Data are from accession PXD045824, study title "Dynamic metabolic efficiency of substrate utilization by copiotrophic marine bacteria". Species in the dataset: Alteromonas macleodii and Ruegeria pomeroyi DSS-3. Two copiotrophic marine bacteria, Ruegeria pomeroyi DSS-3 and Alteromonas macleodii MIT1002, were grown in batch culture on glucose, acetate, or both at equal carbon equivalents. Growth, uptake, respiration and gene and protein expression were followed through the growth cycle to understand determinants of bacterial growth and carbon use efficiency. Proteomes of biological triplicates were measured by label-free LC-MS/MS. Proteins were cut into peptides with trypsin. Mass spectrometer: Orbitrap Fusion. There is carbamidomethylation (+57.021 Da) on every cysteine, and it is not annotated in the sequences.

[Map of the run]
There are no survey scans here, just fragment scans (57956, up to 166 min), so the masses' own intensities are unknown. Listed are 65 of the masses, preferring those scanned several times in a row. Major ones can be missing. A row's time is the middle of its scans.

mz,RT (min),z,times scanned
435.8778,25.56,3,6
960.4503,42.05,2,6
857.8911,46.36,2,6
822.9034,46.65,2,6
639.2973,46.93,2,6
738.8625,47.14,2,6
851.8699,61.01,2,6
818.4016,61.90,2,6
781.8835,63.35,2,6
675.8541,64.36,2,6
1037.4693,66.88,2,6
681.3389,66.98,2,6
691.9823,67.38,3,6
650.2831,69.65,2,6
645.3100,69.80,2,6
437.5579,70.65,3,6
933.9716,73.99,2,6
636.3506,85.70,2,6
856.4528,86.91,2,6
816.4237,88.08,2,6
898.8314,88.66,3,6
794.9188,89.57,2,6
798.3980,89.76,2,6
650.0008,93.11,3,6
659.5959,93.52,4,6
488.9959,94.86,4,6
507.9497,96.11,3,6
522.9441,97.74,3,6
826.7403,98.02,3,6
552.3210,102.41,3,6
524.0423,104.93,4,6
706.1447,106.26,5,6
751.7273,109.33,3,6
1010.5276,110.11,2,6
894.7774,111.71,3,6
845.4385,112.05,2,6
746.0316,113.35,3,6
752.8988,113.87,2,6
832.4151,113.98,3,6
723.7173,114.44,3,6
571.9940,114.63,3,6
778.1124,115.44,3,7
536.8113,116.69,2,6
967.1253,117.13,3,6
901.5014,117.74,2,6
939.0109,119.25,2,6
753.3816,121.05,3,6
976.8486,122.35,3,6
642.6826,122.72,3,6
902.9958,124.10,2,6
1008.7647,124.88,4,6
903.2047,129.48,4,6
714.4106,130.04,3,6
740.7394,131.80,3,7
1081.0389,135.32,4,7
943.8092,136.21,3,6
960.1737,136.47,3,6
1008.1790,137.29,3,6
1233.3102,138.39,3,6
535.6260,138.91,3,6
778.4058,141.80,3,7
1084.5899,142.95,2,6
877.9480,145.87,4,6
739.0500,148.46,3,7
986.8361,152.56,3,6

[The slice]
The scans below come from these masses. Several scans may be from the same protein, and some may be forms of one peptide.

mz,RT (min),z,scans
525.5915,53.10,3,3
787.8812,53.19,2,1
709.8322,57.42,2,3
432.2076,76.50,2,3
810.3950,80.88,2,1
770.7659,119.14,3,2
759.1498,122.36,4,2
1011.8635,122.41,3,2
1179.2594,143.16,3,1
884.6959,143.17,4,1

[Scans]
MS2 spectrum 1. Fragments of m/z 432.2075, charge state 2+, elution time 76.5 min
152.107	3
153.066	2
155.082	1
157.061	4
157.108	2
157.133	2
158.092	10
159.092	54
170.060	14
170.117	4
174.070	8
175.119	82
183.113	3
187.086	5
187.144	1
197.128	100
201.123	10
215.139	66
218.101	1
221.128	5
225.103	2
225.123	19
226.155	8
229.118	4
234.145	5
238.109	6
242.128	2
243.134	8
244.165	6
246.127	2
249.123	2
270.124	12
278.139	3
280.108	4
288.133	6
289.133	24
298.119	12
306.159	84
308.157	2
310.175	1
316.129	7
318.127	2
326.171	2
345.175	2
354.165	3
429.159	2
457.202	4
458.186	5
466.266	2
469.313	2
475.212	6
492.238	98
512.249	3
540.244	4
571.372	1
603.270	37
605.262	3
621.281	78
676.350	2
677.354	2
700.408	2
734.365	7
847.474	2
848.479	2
Explained peaks: 157.11: y1-H2O, 158.09: y1-NH3, 175.12: y1, 215.14: a2, 225.12: b2-H2O, 243.13: b2, 289.13: y2-NH3, 306.16: y2, 540.24: b5-H2O, 621.28: y5, 734.37: y6
Best candidate: EIPAM(+15.99)MR, highly likely
Protein: Maleate isomerase (maiA, Q5LLA9)

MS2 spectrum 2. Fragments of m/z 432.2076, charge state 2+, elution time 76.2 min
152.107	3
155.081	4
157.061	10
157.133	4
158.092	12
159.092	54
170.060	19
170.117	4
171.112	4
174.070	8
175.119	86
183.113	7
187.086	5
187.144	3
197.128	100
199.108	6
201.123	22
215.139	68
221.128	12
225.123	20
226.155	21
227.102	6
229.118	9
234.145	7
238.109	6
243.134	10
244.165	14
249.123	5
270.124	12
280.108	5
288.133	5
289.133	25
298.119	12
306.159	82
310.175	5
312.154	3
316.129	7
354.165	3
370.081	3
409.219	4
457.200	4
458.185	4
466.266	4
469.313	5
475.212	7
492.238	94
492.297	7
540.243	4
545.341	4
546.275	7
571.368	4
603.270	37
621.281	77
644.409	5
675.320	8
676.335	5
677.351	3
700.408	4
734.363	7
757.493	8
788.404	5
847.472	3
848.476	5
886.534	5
Same precursor as scan 1 and at about the same time. The peaks in common include scan 1's b2, y1, y2, y5 and y6.
Explained peaks: 158.09: y1-NH3, 175.12: y1, 215.14: a2, 225.12: b2-H2O, 243.13: b2, 289.13: y2-NH3, 306.16: y2, 540.24: b5-H2O, 621.28: y5, 734.36: y6
Best candidate: EIPAM(+15.99)MR, almost certain
Protein: Maleate isomerase (maiA, Q5LLA9)
Probable co-eluting peptide: SDMGLIEHYAR, 3+, precursor 431.21. Ions: 409.22: y3, 546.28: y4, 675.32: y5, 788.40: y6

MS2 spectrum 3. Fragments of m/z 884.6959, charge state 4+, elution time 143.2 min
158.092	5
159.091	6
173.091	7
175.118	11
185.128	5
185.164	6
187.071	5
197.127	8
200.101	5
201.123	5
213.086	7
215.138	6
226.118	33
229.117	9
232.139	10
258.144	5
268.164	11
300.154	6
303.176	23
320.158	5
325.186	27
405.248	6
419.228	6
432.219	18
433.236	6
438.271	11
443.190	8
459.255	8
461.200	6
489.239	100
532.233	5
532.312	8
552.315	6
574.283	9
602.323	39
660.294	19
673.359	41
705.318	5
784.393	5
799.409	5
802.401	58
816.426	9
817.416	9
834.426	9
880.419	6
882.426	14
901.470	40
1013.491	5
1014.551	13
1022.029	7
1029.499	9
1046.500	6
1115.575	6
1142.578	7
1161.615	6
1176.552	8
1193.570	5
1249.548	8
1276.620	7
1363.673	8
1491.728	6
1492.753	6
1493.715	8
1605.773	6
Explained peaks: 158.09: y1-NH3, 173.09: internal-TA, 175.12: y1, 185.13: internal-AL, 187.07: internal-GE, 197.13: b2-H2O, 200.10: internal-AQ, 201.12: internal-VE-CO, 213.09: internal-PD, 215.14: b2, 226.12: internal-QP, 229.12: internal-VE, 232.14: y2, 268.16: b3-H2O, 300.15: internal-VEA, 303.18: y3, 320.16: internal-TAF, 325.19: internal-PQV, 405.25: a4, 419.23: internal-TAFV, 432.22: y4, 433.24: b4, 438.27: internal-PQVI, 461.20: internal-TPDF, 489.24: y5, 532.23: internal-PDFTA, 532.31: b5, 552.32: internal-PQVIN, 602.32: y6, 660.29: internal-PDFTAQ, 673.36: y7, 784.39: y8-H2O, 802.40: y8, 816.43: b8-H2O, 817.42: b8-NH3, 834.43: b8, 901.47: y9, 1014.55: y10, 1022.03: y20²⁺, 1029.50: b10-NH3, 1046.50: b10, 1161.62: y11, 1176.55: b11-NH3, 1193.57: b11, 1276.62: b12-H2O, 1363.67: y13, 1491.73: y15, 1493.72: b14, 1605.77: y16
Best candidate: LTAFVNSTPDFTAQPQVINGASDFLVEALGEAGR, almost certain
Protein: Endoribonuclease L-PSP family protein (SPO3730, Q5LM34)

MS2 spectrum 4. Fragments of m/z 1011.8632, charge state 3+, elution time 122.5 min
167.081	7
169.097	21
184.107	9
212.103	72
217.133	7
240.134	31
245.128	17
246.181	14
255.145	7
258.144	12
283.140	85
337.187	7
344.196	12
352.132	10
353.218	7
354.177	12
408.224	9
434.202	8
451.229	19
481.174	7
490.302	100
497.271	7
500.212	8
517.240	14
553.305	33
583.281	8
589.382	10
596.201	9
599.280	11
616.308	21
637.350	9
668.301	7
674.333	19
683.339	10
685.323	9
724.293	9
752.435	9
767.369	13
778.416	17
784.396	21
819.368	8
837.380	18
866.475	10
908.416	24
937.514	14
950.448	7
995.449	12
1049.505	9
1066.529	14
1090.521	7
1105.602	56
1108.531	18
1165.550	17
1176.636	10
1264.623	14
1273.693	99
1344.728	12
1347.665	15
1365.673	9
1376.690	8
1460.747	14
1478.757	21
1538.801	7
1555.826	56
Explained peaks: 169.10: internal-AP, 184.11: internal-PN-CO, 212.10: internal-PN, 217.13: internal-PF-CO, 240.13: internal-APA, 245.13: internal-PF, 246.18: y2, 258.14: internal-SLG, 283.14: internal-PNA, 337.19: internal-APAP, 344.20: internal-VPF, 352.13: b3, 354.18: internal-NAPA, 408.22: internal-PAPAA, 451.23: internal-PNAPA, 481.17: b4, 490.30: y4, 517.24: internal-PAANY, 553.31: y10²⁺, 583.28: b11²⁺, 596.20: b5, 616.31: internal-PAANYV, 637.35: y12²⁺, 674.33: b13-H2O²⁺, 683.34: b13²⁺, 724.29: b6, 752.44: y6, 778.42: y15²⁺, 819.37: b7-H2O, 837.38: b7, 866.48: y7, 908.42: b8, 937.51: y8, 995.45: b9, 1090.52: b10-H2O, 1105.60: y10, 1108.53: b10, 1165.55: b11, 1176.64: y11, 1264.62: b12, 1273.69: y12, 1344.73: y13, 1347.67: b13-H2O, 1365.67: b13, 1460.75: b14-H2O, 1478.76: b14, 1538.80: y15-NH3, 1555.83: y15
Best candidate: MGYEDKLASLGVTLPNAPAPAANYVPFVK, almost certain
Protein: Endoribonuclease L-PSP family protein (SPO3730, Q5LM34)

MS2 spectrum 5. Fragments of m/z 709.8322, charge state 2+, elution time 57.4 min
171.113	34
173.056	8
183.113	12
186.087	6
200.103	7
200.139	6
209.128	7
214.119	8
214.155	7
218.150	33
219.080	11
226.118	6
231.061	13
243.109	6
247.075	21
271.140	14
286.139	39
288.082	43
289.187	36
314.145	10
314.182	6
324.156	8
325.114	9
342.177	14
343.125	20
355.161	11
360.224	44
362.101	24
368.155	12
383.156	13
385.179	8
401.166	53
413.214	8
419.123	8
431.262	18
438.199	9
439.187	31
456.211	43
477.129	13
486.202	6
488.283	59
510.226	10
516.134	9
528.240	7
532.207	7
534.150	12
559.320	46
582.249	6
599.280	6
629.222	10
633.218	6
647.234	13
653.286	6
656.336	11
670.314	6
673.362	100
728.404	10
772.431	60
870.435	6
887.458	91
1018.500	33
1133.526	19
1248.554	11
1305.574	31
Explained peaks: 171.11: b2, 173.06: internal-GD, 186.09: internal-NA, 200.10: internal-AGA, 200.14: y2-H2O, 214.12: internal-VN, 218.15: y2, 219.08: internal-DM-CO, 231.06: internal-DD, 243.11: internal-NAG, 247.08: internal-DM, 271.14: internal-AGAA, 286.14: b3, 288.08: internal-GDD, 289.19: y3, 314.15: internal-NAGA, 342.18: internal-VNAG, 360.22: y4, 362.10: internal-DDM, 383.16: b4-H2O, 401.17: b4, 419.12: internal-GDDM, 431.26: y5, 477.13: internal-DDMD, 488.28: y6, 532.21: b5, 559.32: y7, 629.22: b6-H2O, 647.23: b6, 653.29: y14²⁺, 656.34: y8-NH3, 673.36: y8, 772.43: y9, 870.44: y10-NH3, 887.46: y10, 1018.50: y11, 1133.53: y12, 1248.55: y13, 1305.57: y14
Best candidate: LGDDMDVNAGAAAAK, almost certain
Protein: Endoribonuclease L-PSP family protein (SPO3730, Q5LM34)

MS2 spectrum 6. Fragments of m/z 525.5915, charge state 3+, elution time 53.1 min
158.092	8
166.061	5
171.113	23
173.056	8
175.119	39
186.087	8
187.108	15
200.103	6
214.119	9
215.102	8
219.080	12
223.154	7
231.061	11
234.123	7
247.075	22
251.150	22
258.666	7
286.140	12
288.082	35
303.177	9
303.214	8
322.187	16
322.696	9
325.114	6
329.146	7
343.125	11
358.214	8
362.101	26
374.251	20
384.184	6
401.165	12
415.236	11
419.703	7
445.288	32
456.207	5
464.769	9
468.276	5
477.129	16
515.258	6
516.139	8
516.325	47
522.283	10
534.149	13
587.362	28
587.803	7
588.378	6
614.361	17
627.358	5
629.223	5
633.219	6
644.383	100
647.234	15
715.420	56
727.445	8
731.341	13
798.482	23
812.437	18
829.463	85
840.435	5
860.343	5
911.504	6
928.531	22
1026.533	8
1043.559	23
Compared with scan 5, this peptide measures about 156.10 Da heavier. Recurring here: scan 5's b2, b3, b4 and b6. Shifted by that mass: that scan's y2 to 374.25 (y3 here), y3 to 445.29 (y4 here), y4 to 516.33 (y5 here), y5 to 587.36 (y6 here), y6 to 644.38 (y7 here).
Explained peaks: 158.09: y1-NH3, 171.11: b2, 173.06: internal-GD, 175.12: y1, 186.09: internal-NA, 187.11: internal-DV-CO, 200.10: internal-AGA, 214.12: internal-VN, 215.10: internal-DV, 219.08: internal-DM-CO, 231.06: internal-DD, 247.08: internal-DM, 258.67: y5²⁺, 286.14: b3, 288.08: internal-GDD, 303.21: y2, 322.70: y7²⁺, 329.15: internal-DVN, 358.21: y8²⁺, 362.10: internal-DDM, 374.25: y3, 401.17: b4, 415.24: y9²⁺, 445.29: y4, 464.77: y10²⁺, 477.13: internal-DDMD, 516.33: y5, 522.28: y11²⁺, 587.36: y6, 587.80: y12²⁺, 627.36: y7-NH3, 629.22: b6-H2O, 644.38: y7, 647.23: b6, 715.42: y8, 731.34: y15²⁺, 812.44: y9-NH3, 829.46: y9, 860.34: b8, 911.50: y10-NH3, 928.53: y10, 1026.53: y11-NH3, 1043.56: y11
Best candidate: LGDDMDVNAGAAAAKR, almost certain
Protein: Endoribonuclease L-PSP family protein (SPO3730, Q5LM34)

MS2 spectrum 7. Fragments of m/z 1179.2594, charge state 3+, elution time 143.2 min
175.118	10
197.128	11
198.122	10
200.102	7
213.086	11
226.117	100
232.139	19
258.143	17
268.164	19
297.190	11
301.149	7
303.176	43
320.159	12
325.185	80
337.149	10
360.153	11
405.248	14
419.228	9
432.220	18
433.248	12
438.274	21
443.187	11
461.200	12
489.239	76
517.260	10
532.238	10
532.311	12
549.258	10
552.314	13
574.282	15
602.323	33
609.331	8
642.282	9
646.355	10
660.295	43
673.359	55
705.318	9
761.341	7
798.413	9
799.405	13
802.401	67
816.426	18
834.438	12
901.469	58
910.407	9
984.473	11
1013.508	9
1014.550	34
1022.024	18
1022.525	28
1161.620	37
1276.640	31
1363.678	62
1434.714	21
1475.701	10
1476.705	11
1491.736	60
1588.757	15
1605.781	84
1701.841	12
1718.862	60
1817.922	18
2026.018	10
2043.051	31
The same neutral mass as scan 3, in a different charge state and at about the same time. The peaks in common include scan 3's y8, y9, y10, y11, y13, y15, y16 and y20²⁺.
Explained peaks: 175.12: y1, 197.13: b2-H2O, 198.12: internal-QP-CO, 200.10: internal-AQ, 213.09: internal-PD, 226.12: internal-QP, 232.14: y2, 268.16: b3-H2O, 301.15: internal-VNS, 303.18: y3, 320.16: internal-TAF, 325.19: internal-PQV, 360.15: internal-PDF, 419.23: internal-TAFV, 432.22: y4, 461.20: internal-TPDF, 489.24: y5, 532.24: internal-PDFTA, 532.31: b5, 552.31: internal-PQVIN, 602.32: y6, 609.33: internal-PQVING, 646.36: b6, 660.30: internal-PDFTAQ, 673.36: y7, 802.40: y8, 816.43: b8-H2O, 834.44: b8, 901.47: y9, 1013.51: y20-NH3²⁺, 1014.55: y10, 1022.02: y20²⁺, 1022.53: y20²⁺+i, 1161.62: y11, 1276.64: y12, 1363.68: y13, 1434.71: y14, 1475.70: b14-H2O, 1476.71: b14-NH3, 1491.74: y15, 1588.76: y16-NH3, 1605.78: y16, 2026.02: y20-NH3, 2043.05: y20
Best candidate: LTAFVNSTPDFTAQPQVINGASDFLVEALGEAGR, almost certain
Protein: Endoribonuclease L-PSP family protein (SPO3730, Q5LM34)
Probable co-eluting peptide: SAVAQNGIFNNISQLWNHNQFWEMMGPGESK, 3+, precursor 1178.88. Ions: 258.14: b3, 517.26: y5, 574.28: y6, 705.32: y7

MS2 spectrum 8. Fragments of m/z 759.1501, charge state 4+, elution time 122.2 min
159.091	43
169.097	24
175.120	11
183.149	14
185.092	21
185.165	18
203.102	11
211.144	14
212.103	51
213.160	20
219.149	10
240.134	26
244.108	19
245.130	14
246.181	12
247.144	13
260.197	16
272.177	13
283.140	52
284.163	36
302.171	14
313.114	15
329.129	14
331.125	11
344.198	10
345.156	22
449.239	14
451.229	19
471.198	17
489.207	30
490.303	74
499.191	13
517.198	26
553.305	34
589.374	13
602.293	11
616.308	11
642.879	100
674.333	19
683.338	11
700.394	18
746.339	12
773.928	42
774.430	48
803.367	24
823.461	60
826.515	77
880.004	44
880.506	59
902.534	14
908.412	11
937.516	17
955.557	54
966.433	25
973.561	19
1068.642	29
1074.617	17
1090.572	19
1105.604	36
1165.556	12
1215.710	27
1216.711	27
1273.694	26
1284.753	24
The same neutral mass as scan 4, in a different charge state and at about the same time. The peaks in common include that scan's b11, b13²⁺, y2, y4, y8, y10, y10²⁺ and y12.
Explained peaks: 246.18: y2, 490.30: y4, 553.31: y10²⁺, 589.37: y5, 674.33: b13-H2O²⁺, 683.34: b13²⁺, 908.41: b8, 937.52: y8, 1105.60: y10, 1165.56: b11, 1273.69: y12
Best candidate: MGYEDKLASLGVTLPNAPAPAANYVPFVK, highly likely
Protein: Endoribonuclease L-PSP family protein (SPO3730, Q5LM34)
Probable co-eluting peptide: TTVFIEPVALALSR, 2+, precursor 758.94. Ions: 175.12: y1, 203.10: b2, 302.17: b3, 449.24: b4, 826.52: y8, 955.56: y9, 1068.64: y10, 1215.71: y11

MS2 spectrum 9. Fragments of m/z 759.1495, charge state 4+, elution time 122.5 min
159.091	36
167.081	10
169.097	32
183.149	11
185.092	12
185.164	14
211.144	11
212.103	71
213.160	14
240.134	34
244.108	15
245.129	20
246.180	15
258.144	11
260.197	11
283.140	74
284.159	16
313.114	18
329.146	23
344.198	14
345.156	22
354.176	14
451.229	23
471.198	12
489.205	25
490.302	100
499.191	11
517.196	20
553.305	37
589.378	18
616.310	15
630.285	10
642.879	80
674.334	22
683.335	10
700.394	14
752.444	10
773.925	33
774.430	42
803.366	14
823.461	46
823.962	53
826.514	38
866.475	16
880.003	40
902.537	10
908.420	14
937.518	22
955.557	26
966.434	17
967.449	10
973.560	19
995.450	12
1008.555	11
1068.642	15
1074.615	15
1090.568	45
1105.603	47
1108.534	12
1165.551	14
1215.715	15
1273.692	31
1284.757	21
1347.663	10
Same neutral mass as scan 4, at another charge and at about the same time. The peaks in common include scan 4's y2, y4, y6, y7, y8, y10, y10²⁺ and y12.
Explained peaks: 240.13: internal-APA, 246.18: y2, 258.14: internal-SLG, 283.14: internal-PNA, 344.20: internal-VPF, 354.18: internal-NAPA, 451.23: internal-PNAPA, 490.30: y4, 553.31: y10²⁺, 589.38: y5, 616.31: internal-PAANYV, 674.33: b13-H2O²⁺, 683.34: b13²⁺, 752.44: y6, 866.48: y7, 908.42: b8, 937.52: y8, 967.45: a9, 995.45: b9, 1008.56: y9, 1105.60: y10, 1108.53: b10, 1165.55: b11, 1273.69: y12, 1347.66: b13-H2O
Best candidate: MGYEDKLASLGVTLPNAPAPAANYVPFVK, almost certain
Protein: Endoribonuclease L-PSP family protein (SPO3730, Q5LM34)
Probable co-eluting peptide: GDTGWIVFDPLTAKETAAAALK, 3+, precursor 759.07. Ions: 260.20: y2, 630.29: b6, 774.43: y8, 1074.62: y11, 1284.76: y13

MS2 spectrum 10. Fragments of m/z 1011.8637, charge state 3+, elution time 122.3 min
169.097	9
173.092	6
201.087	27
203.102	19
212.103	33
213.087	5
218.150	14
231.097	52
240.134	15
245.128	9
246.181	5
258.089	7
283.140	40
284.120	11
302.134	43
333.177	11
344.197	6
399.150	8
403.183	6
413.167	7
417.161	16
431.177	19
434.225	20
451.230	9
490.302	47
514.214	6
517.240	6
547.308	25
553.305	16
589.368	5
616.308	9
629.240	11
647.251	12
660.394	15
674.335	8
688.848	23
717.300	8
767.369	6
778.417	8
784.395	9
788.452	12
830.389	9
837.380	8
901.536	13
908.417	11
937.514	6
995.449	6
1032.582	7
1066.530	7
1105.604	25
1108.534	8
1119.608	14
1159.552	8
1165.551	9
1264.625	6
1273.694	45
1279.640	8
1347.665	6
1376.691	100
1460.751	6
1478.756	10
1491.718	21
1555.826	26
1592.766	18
Same neutral mass as scan 9, in a different charge state and at about the same time. Shared peaks include scan 9's b11, y2, y4, y5, y8, y10, y10²⁺ and y12.
Explained peaks: 240.13: internal-APA, 246.18: y2, 283.14: internal-PNA, 344.20: internal-VPF, 451.23: internal-PNAPA, 490.30: y4, 517.24: internal-PAANY, 553.31: y10²⁺, 589.37: y5, 616.31: internal-PAANYV, 674.34: b13-H2O²⁺, 778.42: y15²⁺, 837.38: b7, 908.42: b8, 937.51: y8, 995.45: b9, 1105.60: y10, 1108.53: b10, 1165.55: b11, 1264.63: b12, 1273.69: y12, 1347.67: b13-H2O, 1460.75: b14-H2O, 1478.76: b14, 1555.83: y15
Best candidate: MGYEDKLASLGVTLPNAPAPAANYVPFVK, highly likely
Protein: Endoribonuclease L-PSP family protein (SPO3730, Q5LM34)
Probable co-eluting peptide: TEAETDPCSMLQILTDAK, 2+, precursor 1011.97. Ions: 218.15: y2, 231.10: b2, 302.13: b3, 333.18: y3, 431.18: b4, 434.23: y4, 547.31: y5, 647.25: b6, 660.39: y6, 788.45: y7, 901.54: y8, 1032.58: y9, 1119.61: y10, 1279.64: y11, 1376.69: y12, 1491.72: y13, 1592.77: y14

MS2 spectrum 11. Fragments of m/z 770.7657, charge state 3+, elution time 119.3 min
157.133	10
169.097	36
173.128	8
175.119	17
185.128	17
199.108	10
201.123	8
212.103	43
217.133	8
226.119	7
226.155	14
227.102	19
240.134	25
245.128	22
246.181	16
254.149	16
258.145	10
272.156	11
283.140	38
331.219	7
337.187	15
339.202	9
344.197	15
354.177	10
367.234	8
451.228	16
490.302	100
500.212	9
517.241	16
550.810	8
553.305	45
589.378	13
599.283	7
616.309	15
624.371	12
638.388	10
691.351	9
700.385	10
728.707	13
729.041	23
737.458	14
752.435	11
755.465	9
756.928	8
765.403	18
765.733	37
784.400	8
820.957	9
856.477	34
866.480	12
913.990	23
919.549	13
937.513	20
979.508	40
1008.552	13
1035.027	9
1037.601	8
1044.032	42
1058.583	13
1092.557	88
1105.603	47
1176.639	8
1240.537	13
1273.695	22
Against scan 4, this peptide measures about 723.29 Da lighter. The peaks in common include that scan's y4, y6, y7, y8, y10, y10²⁺, y11 and y12. Moved by the same mass: that scan's b8 to 185.13 (b2 here), b14 to 755.47 (b8 here).
Explained peaks: 157.13: a2, 185.13: b2, 240.13: internal-APA, 246.18: y2, 254.15: b3-H2O, 258.15: internal-SLG, 283.14: internal-PNA, 337.19: internal-APAP, 344.20: internal-VPF, 354.18: internal-NAPA, 367.23: b4-H2O, 451.23: internal-PNAPA, 490.30: y4, 517.24: internal-PAANY, 553.31: y10²⁺, 616.31: internal-PAANYV, 624.37: b7-H2O, 737.46: b8-H2O, 752.44: y6, 755.47: b8, 866.48: y7, 937.51: y8, 1008.55: y9, 1037.60: b11, 1105.60: y10, 1176.64: y11, 1273.70: y12
Best candidate: LASLGVTLPNAPAPAANYVPFVK, almost certain
Protein: Endoribonuclease L-PSP family protein (SPO3730, Q5LM34)

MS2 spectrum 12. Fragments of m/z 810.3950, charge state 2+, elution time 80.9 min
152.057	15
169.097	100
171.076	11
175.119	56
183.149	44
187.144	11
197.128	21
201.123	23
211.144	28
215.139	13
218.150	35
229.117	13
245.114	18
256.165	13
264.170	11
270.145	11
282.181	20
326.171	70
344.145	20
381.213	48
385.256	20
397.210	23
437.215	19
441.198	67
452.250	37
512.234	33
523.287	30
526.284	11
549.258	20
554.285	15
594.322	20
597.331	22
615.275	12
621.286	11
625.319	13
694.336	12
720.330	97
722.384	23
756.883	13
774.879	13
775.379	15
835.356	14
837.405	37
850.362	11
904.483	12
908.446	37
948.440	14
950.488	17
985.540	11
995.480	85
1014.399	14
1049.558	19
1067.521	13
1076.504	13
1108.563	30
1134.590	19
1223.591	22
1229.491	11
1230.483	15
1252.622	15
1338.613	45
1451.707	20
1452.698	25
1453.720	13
Explained peaks: 169.10: b2, 183.15: internal-PL-CO, 201.12: y2-NH3, 211.14: internal-PL, 218.15: y2, 229.12: internal-LD, 264.17: b3-H2O, 282.18: b3, 326.17: internal-PLD, 344.15: internal-LDD, 381.21: y3, 397.21: b4, 441.20: internal-PLDD, 452.25: y4, 512.23: b5, 523.29: y5, 554.29: internal-PLDDL, 594.32: y6, 625.32: b6, 694.34: b7-H2O, 722.38: y7, 774.88: y15²⁺, 775.38: y15²⁺+i, 837.41: y8, 908.45: y9, 995.48: y10, 1108.56: y11, 1223.59: y12, 1338.61: y13, 1451.71: y14
Best candidate: APLDDLSADQAAAYAK, almost certain
Protein: Uncharacterized protein (SPOA0095, Q5LLD3)
Probable co-eluting peptide: LTAGSNGALDPADFDR, 2+, precursor 810.39. Ions: 175.12: y1, 215.14: b2, 437.22: y3, 720.33: y6, 835.36: y7, 948.44: y8, 1076.50: y10

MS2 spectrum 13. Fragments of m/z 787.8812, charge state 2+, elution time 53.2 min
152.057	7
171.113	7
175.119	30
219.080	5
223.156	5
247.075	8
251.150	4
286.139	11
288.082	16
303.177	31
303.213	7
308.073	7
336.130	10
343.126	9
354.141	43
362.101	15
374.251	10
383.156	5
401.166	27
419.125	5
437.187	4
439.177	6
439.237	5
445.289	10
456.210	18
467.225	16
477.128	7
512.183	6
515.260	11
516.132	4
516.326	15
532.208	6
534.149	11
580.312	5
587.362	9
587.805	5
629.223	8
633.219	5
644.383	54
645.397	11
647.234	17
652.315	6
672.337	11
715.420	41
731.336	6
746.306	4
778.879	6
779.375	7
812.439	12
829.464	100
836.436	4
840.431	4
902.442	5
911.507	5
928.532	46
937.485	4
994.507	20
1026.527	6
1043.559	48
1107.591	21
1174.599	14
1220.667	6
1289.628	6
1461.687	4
The same neutral mass as scan 6, in a different charge state and at about the same time. Recurring here: that scan's y6, y7, y8, y9, y10, y11, y12²⁺ and y15²⁺.
Explained peaks: 171.11: b2, 175.12: y1, 219.08: internal-DM-CO, 247.08: internal-DM, 286.14: b3, 288.08: internal-GDD, 303.21: y2, 362.10: internal-DDM, 374.25: y3, 383.16: b4-H2O, 401.17: b4, 419.13: internal-GDDM, 445.29: y4, 477.13: internal-DDMD, 516.33: y5, 532.21: b5, 587.36: y6, 587.81: y12²⁺, 629.22: b6-H2O, 644.38: y7, 647.23: b6, 715.42: y8, 731.34: y15²⁺, 746.31: b7, 778.88: parent-H2O²⁺, 779.38: parent-NH3²⁺, 812.44: y9-NH3, 829.46: y9, 911.51: y10-NH3, 928.53: y10, 1026.53: y11-NH3, 1043.56: y11, 1174.60: y12, 1289.63: y13, 1461.69: y15
Best candidate: LGDDMDVNAGAAAAKR, almost certain
Protein: Endoribonuclease L-PSP family protein (SPO3730, Q5LM34)
Probable co-eluting peptide: SEHILGTALHPDQR, 2+, precursor 787.41. Ions: 303.18: y2, 354.14: b3, 467.23: b4, 515.26: y4, 580.31: b5, 652.32: y5, 836.44: y7, 937.49: y8, 994.51: y9, 1107.59: y10, 1220.67: y11

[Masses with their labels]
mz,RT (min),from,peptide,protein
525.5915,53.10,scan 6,LGDDMDVNAGAAAAKR,Endoribonuclease L-PSP family protein (Q5LM34)
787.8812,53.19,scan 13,LGDDMDVNAGAAAAKR,Endoribonuclease L-PSP family protein (Q5LM34)
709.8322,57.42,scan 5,LGDDMDVNAGAAAAK,Endoribonuclease L-PSP family protein (Q5LM34)
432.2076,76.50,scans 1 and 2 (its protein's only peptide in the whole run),EIPAM(+15.99)MR,maiA (rests on one peptide)
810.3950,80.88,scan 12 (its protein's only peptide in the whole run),APLDDLSADQAAAYAK,Uncharacterized protein (Q5LLD3) (rests on one peptide)
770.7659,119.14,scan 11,LASLGVTLPNAPAPAANYVPFVK,Endoribonuclease L-PSP family protein (Q5LM34)
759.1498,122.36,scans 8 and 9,MGYEDKLASLGVTLPNAPAPAANYVPFVK,Endoribonuclease L-PSP family protein (Q5LM34)
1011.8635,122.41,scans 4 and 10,MGYEDKLASLGVTLPNAPAPAANYVPFVK,Endoribonuclease L-PSP family protein (Q5LM34)
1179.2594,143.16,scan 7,LTAFVNSTPDFTAQPQVINGASDFLVEALGEAGR,Endoribonuclease L-PSP family protein (Q5LM34)
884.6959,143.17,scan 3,LTAFVNSTPDFTAQPQVINGASDFLVEALGEAGR,Endoribonuclease L-PSP family protein (Q5LM34)

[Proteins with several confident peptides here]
- Scans 3, 4, 5, 6, 7, 8, 9, 10, 11 and 13: 5 peptides of Endoribonuclease L-PSP family protein (SPO3730, Q5LM34). These scans cover residues 1-29, 52-67 and 93-126 of its 152 residues.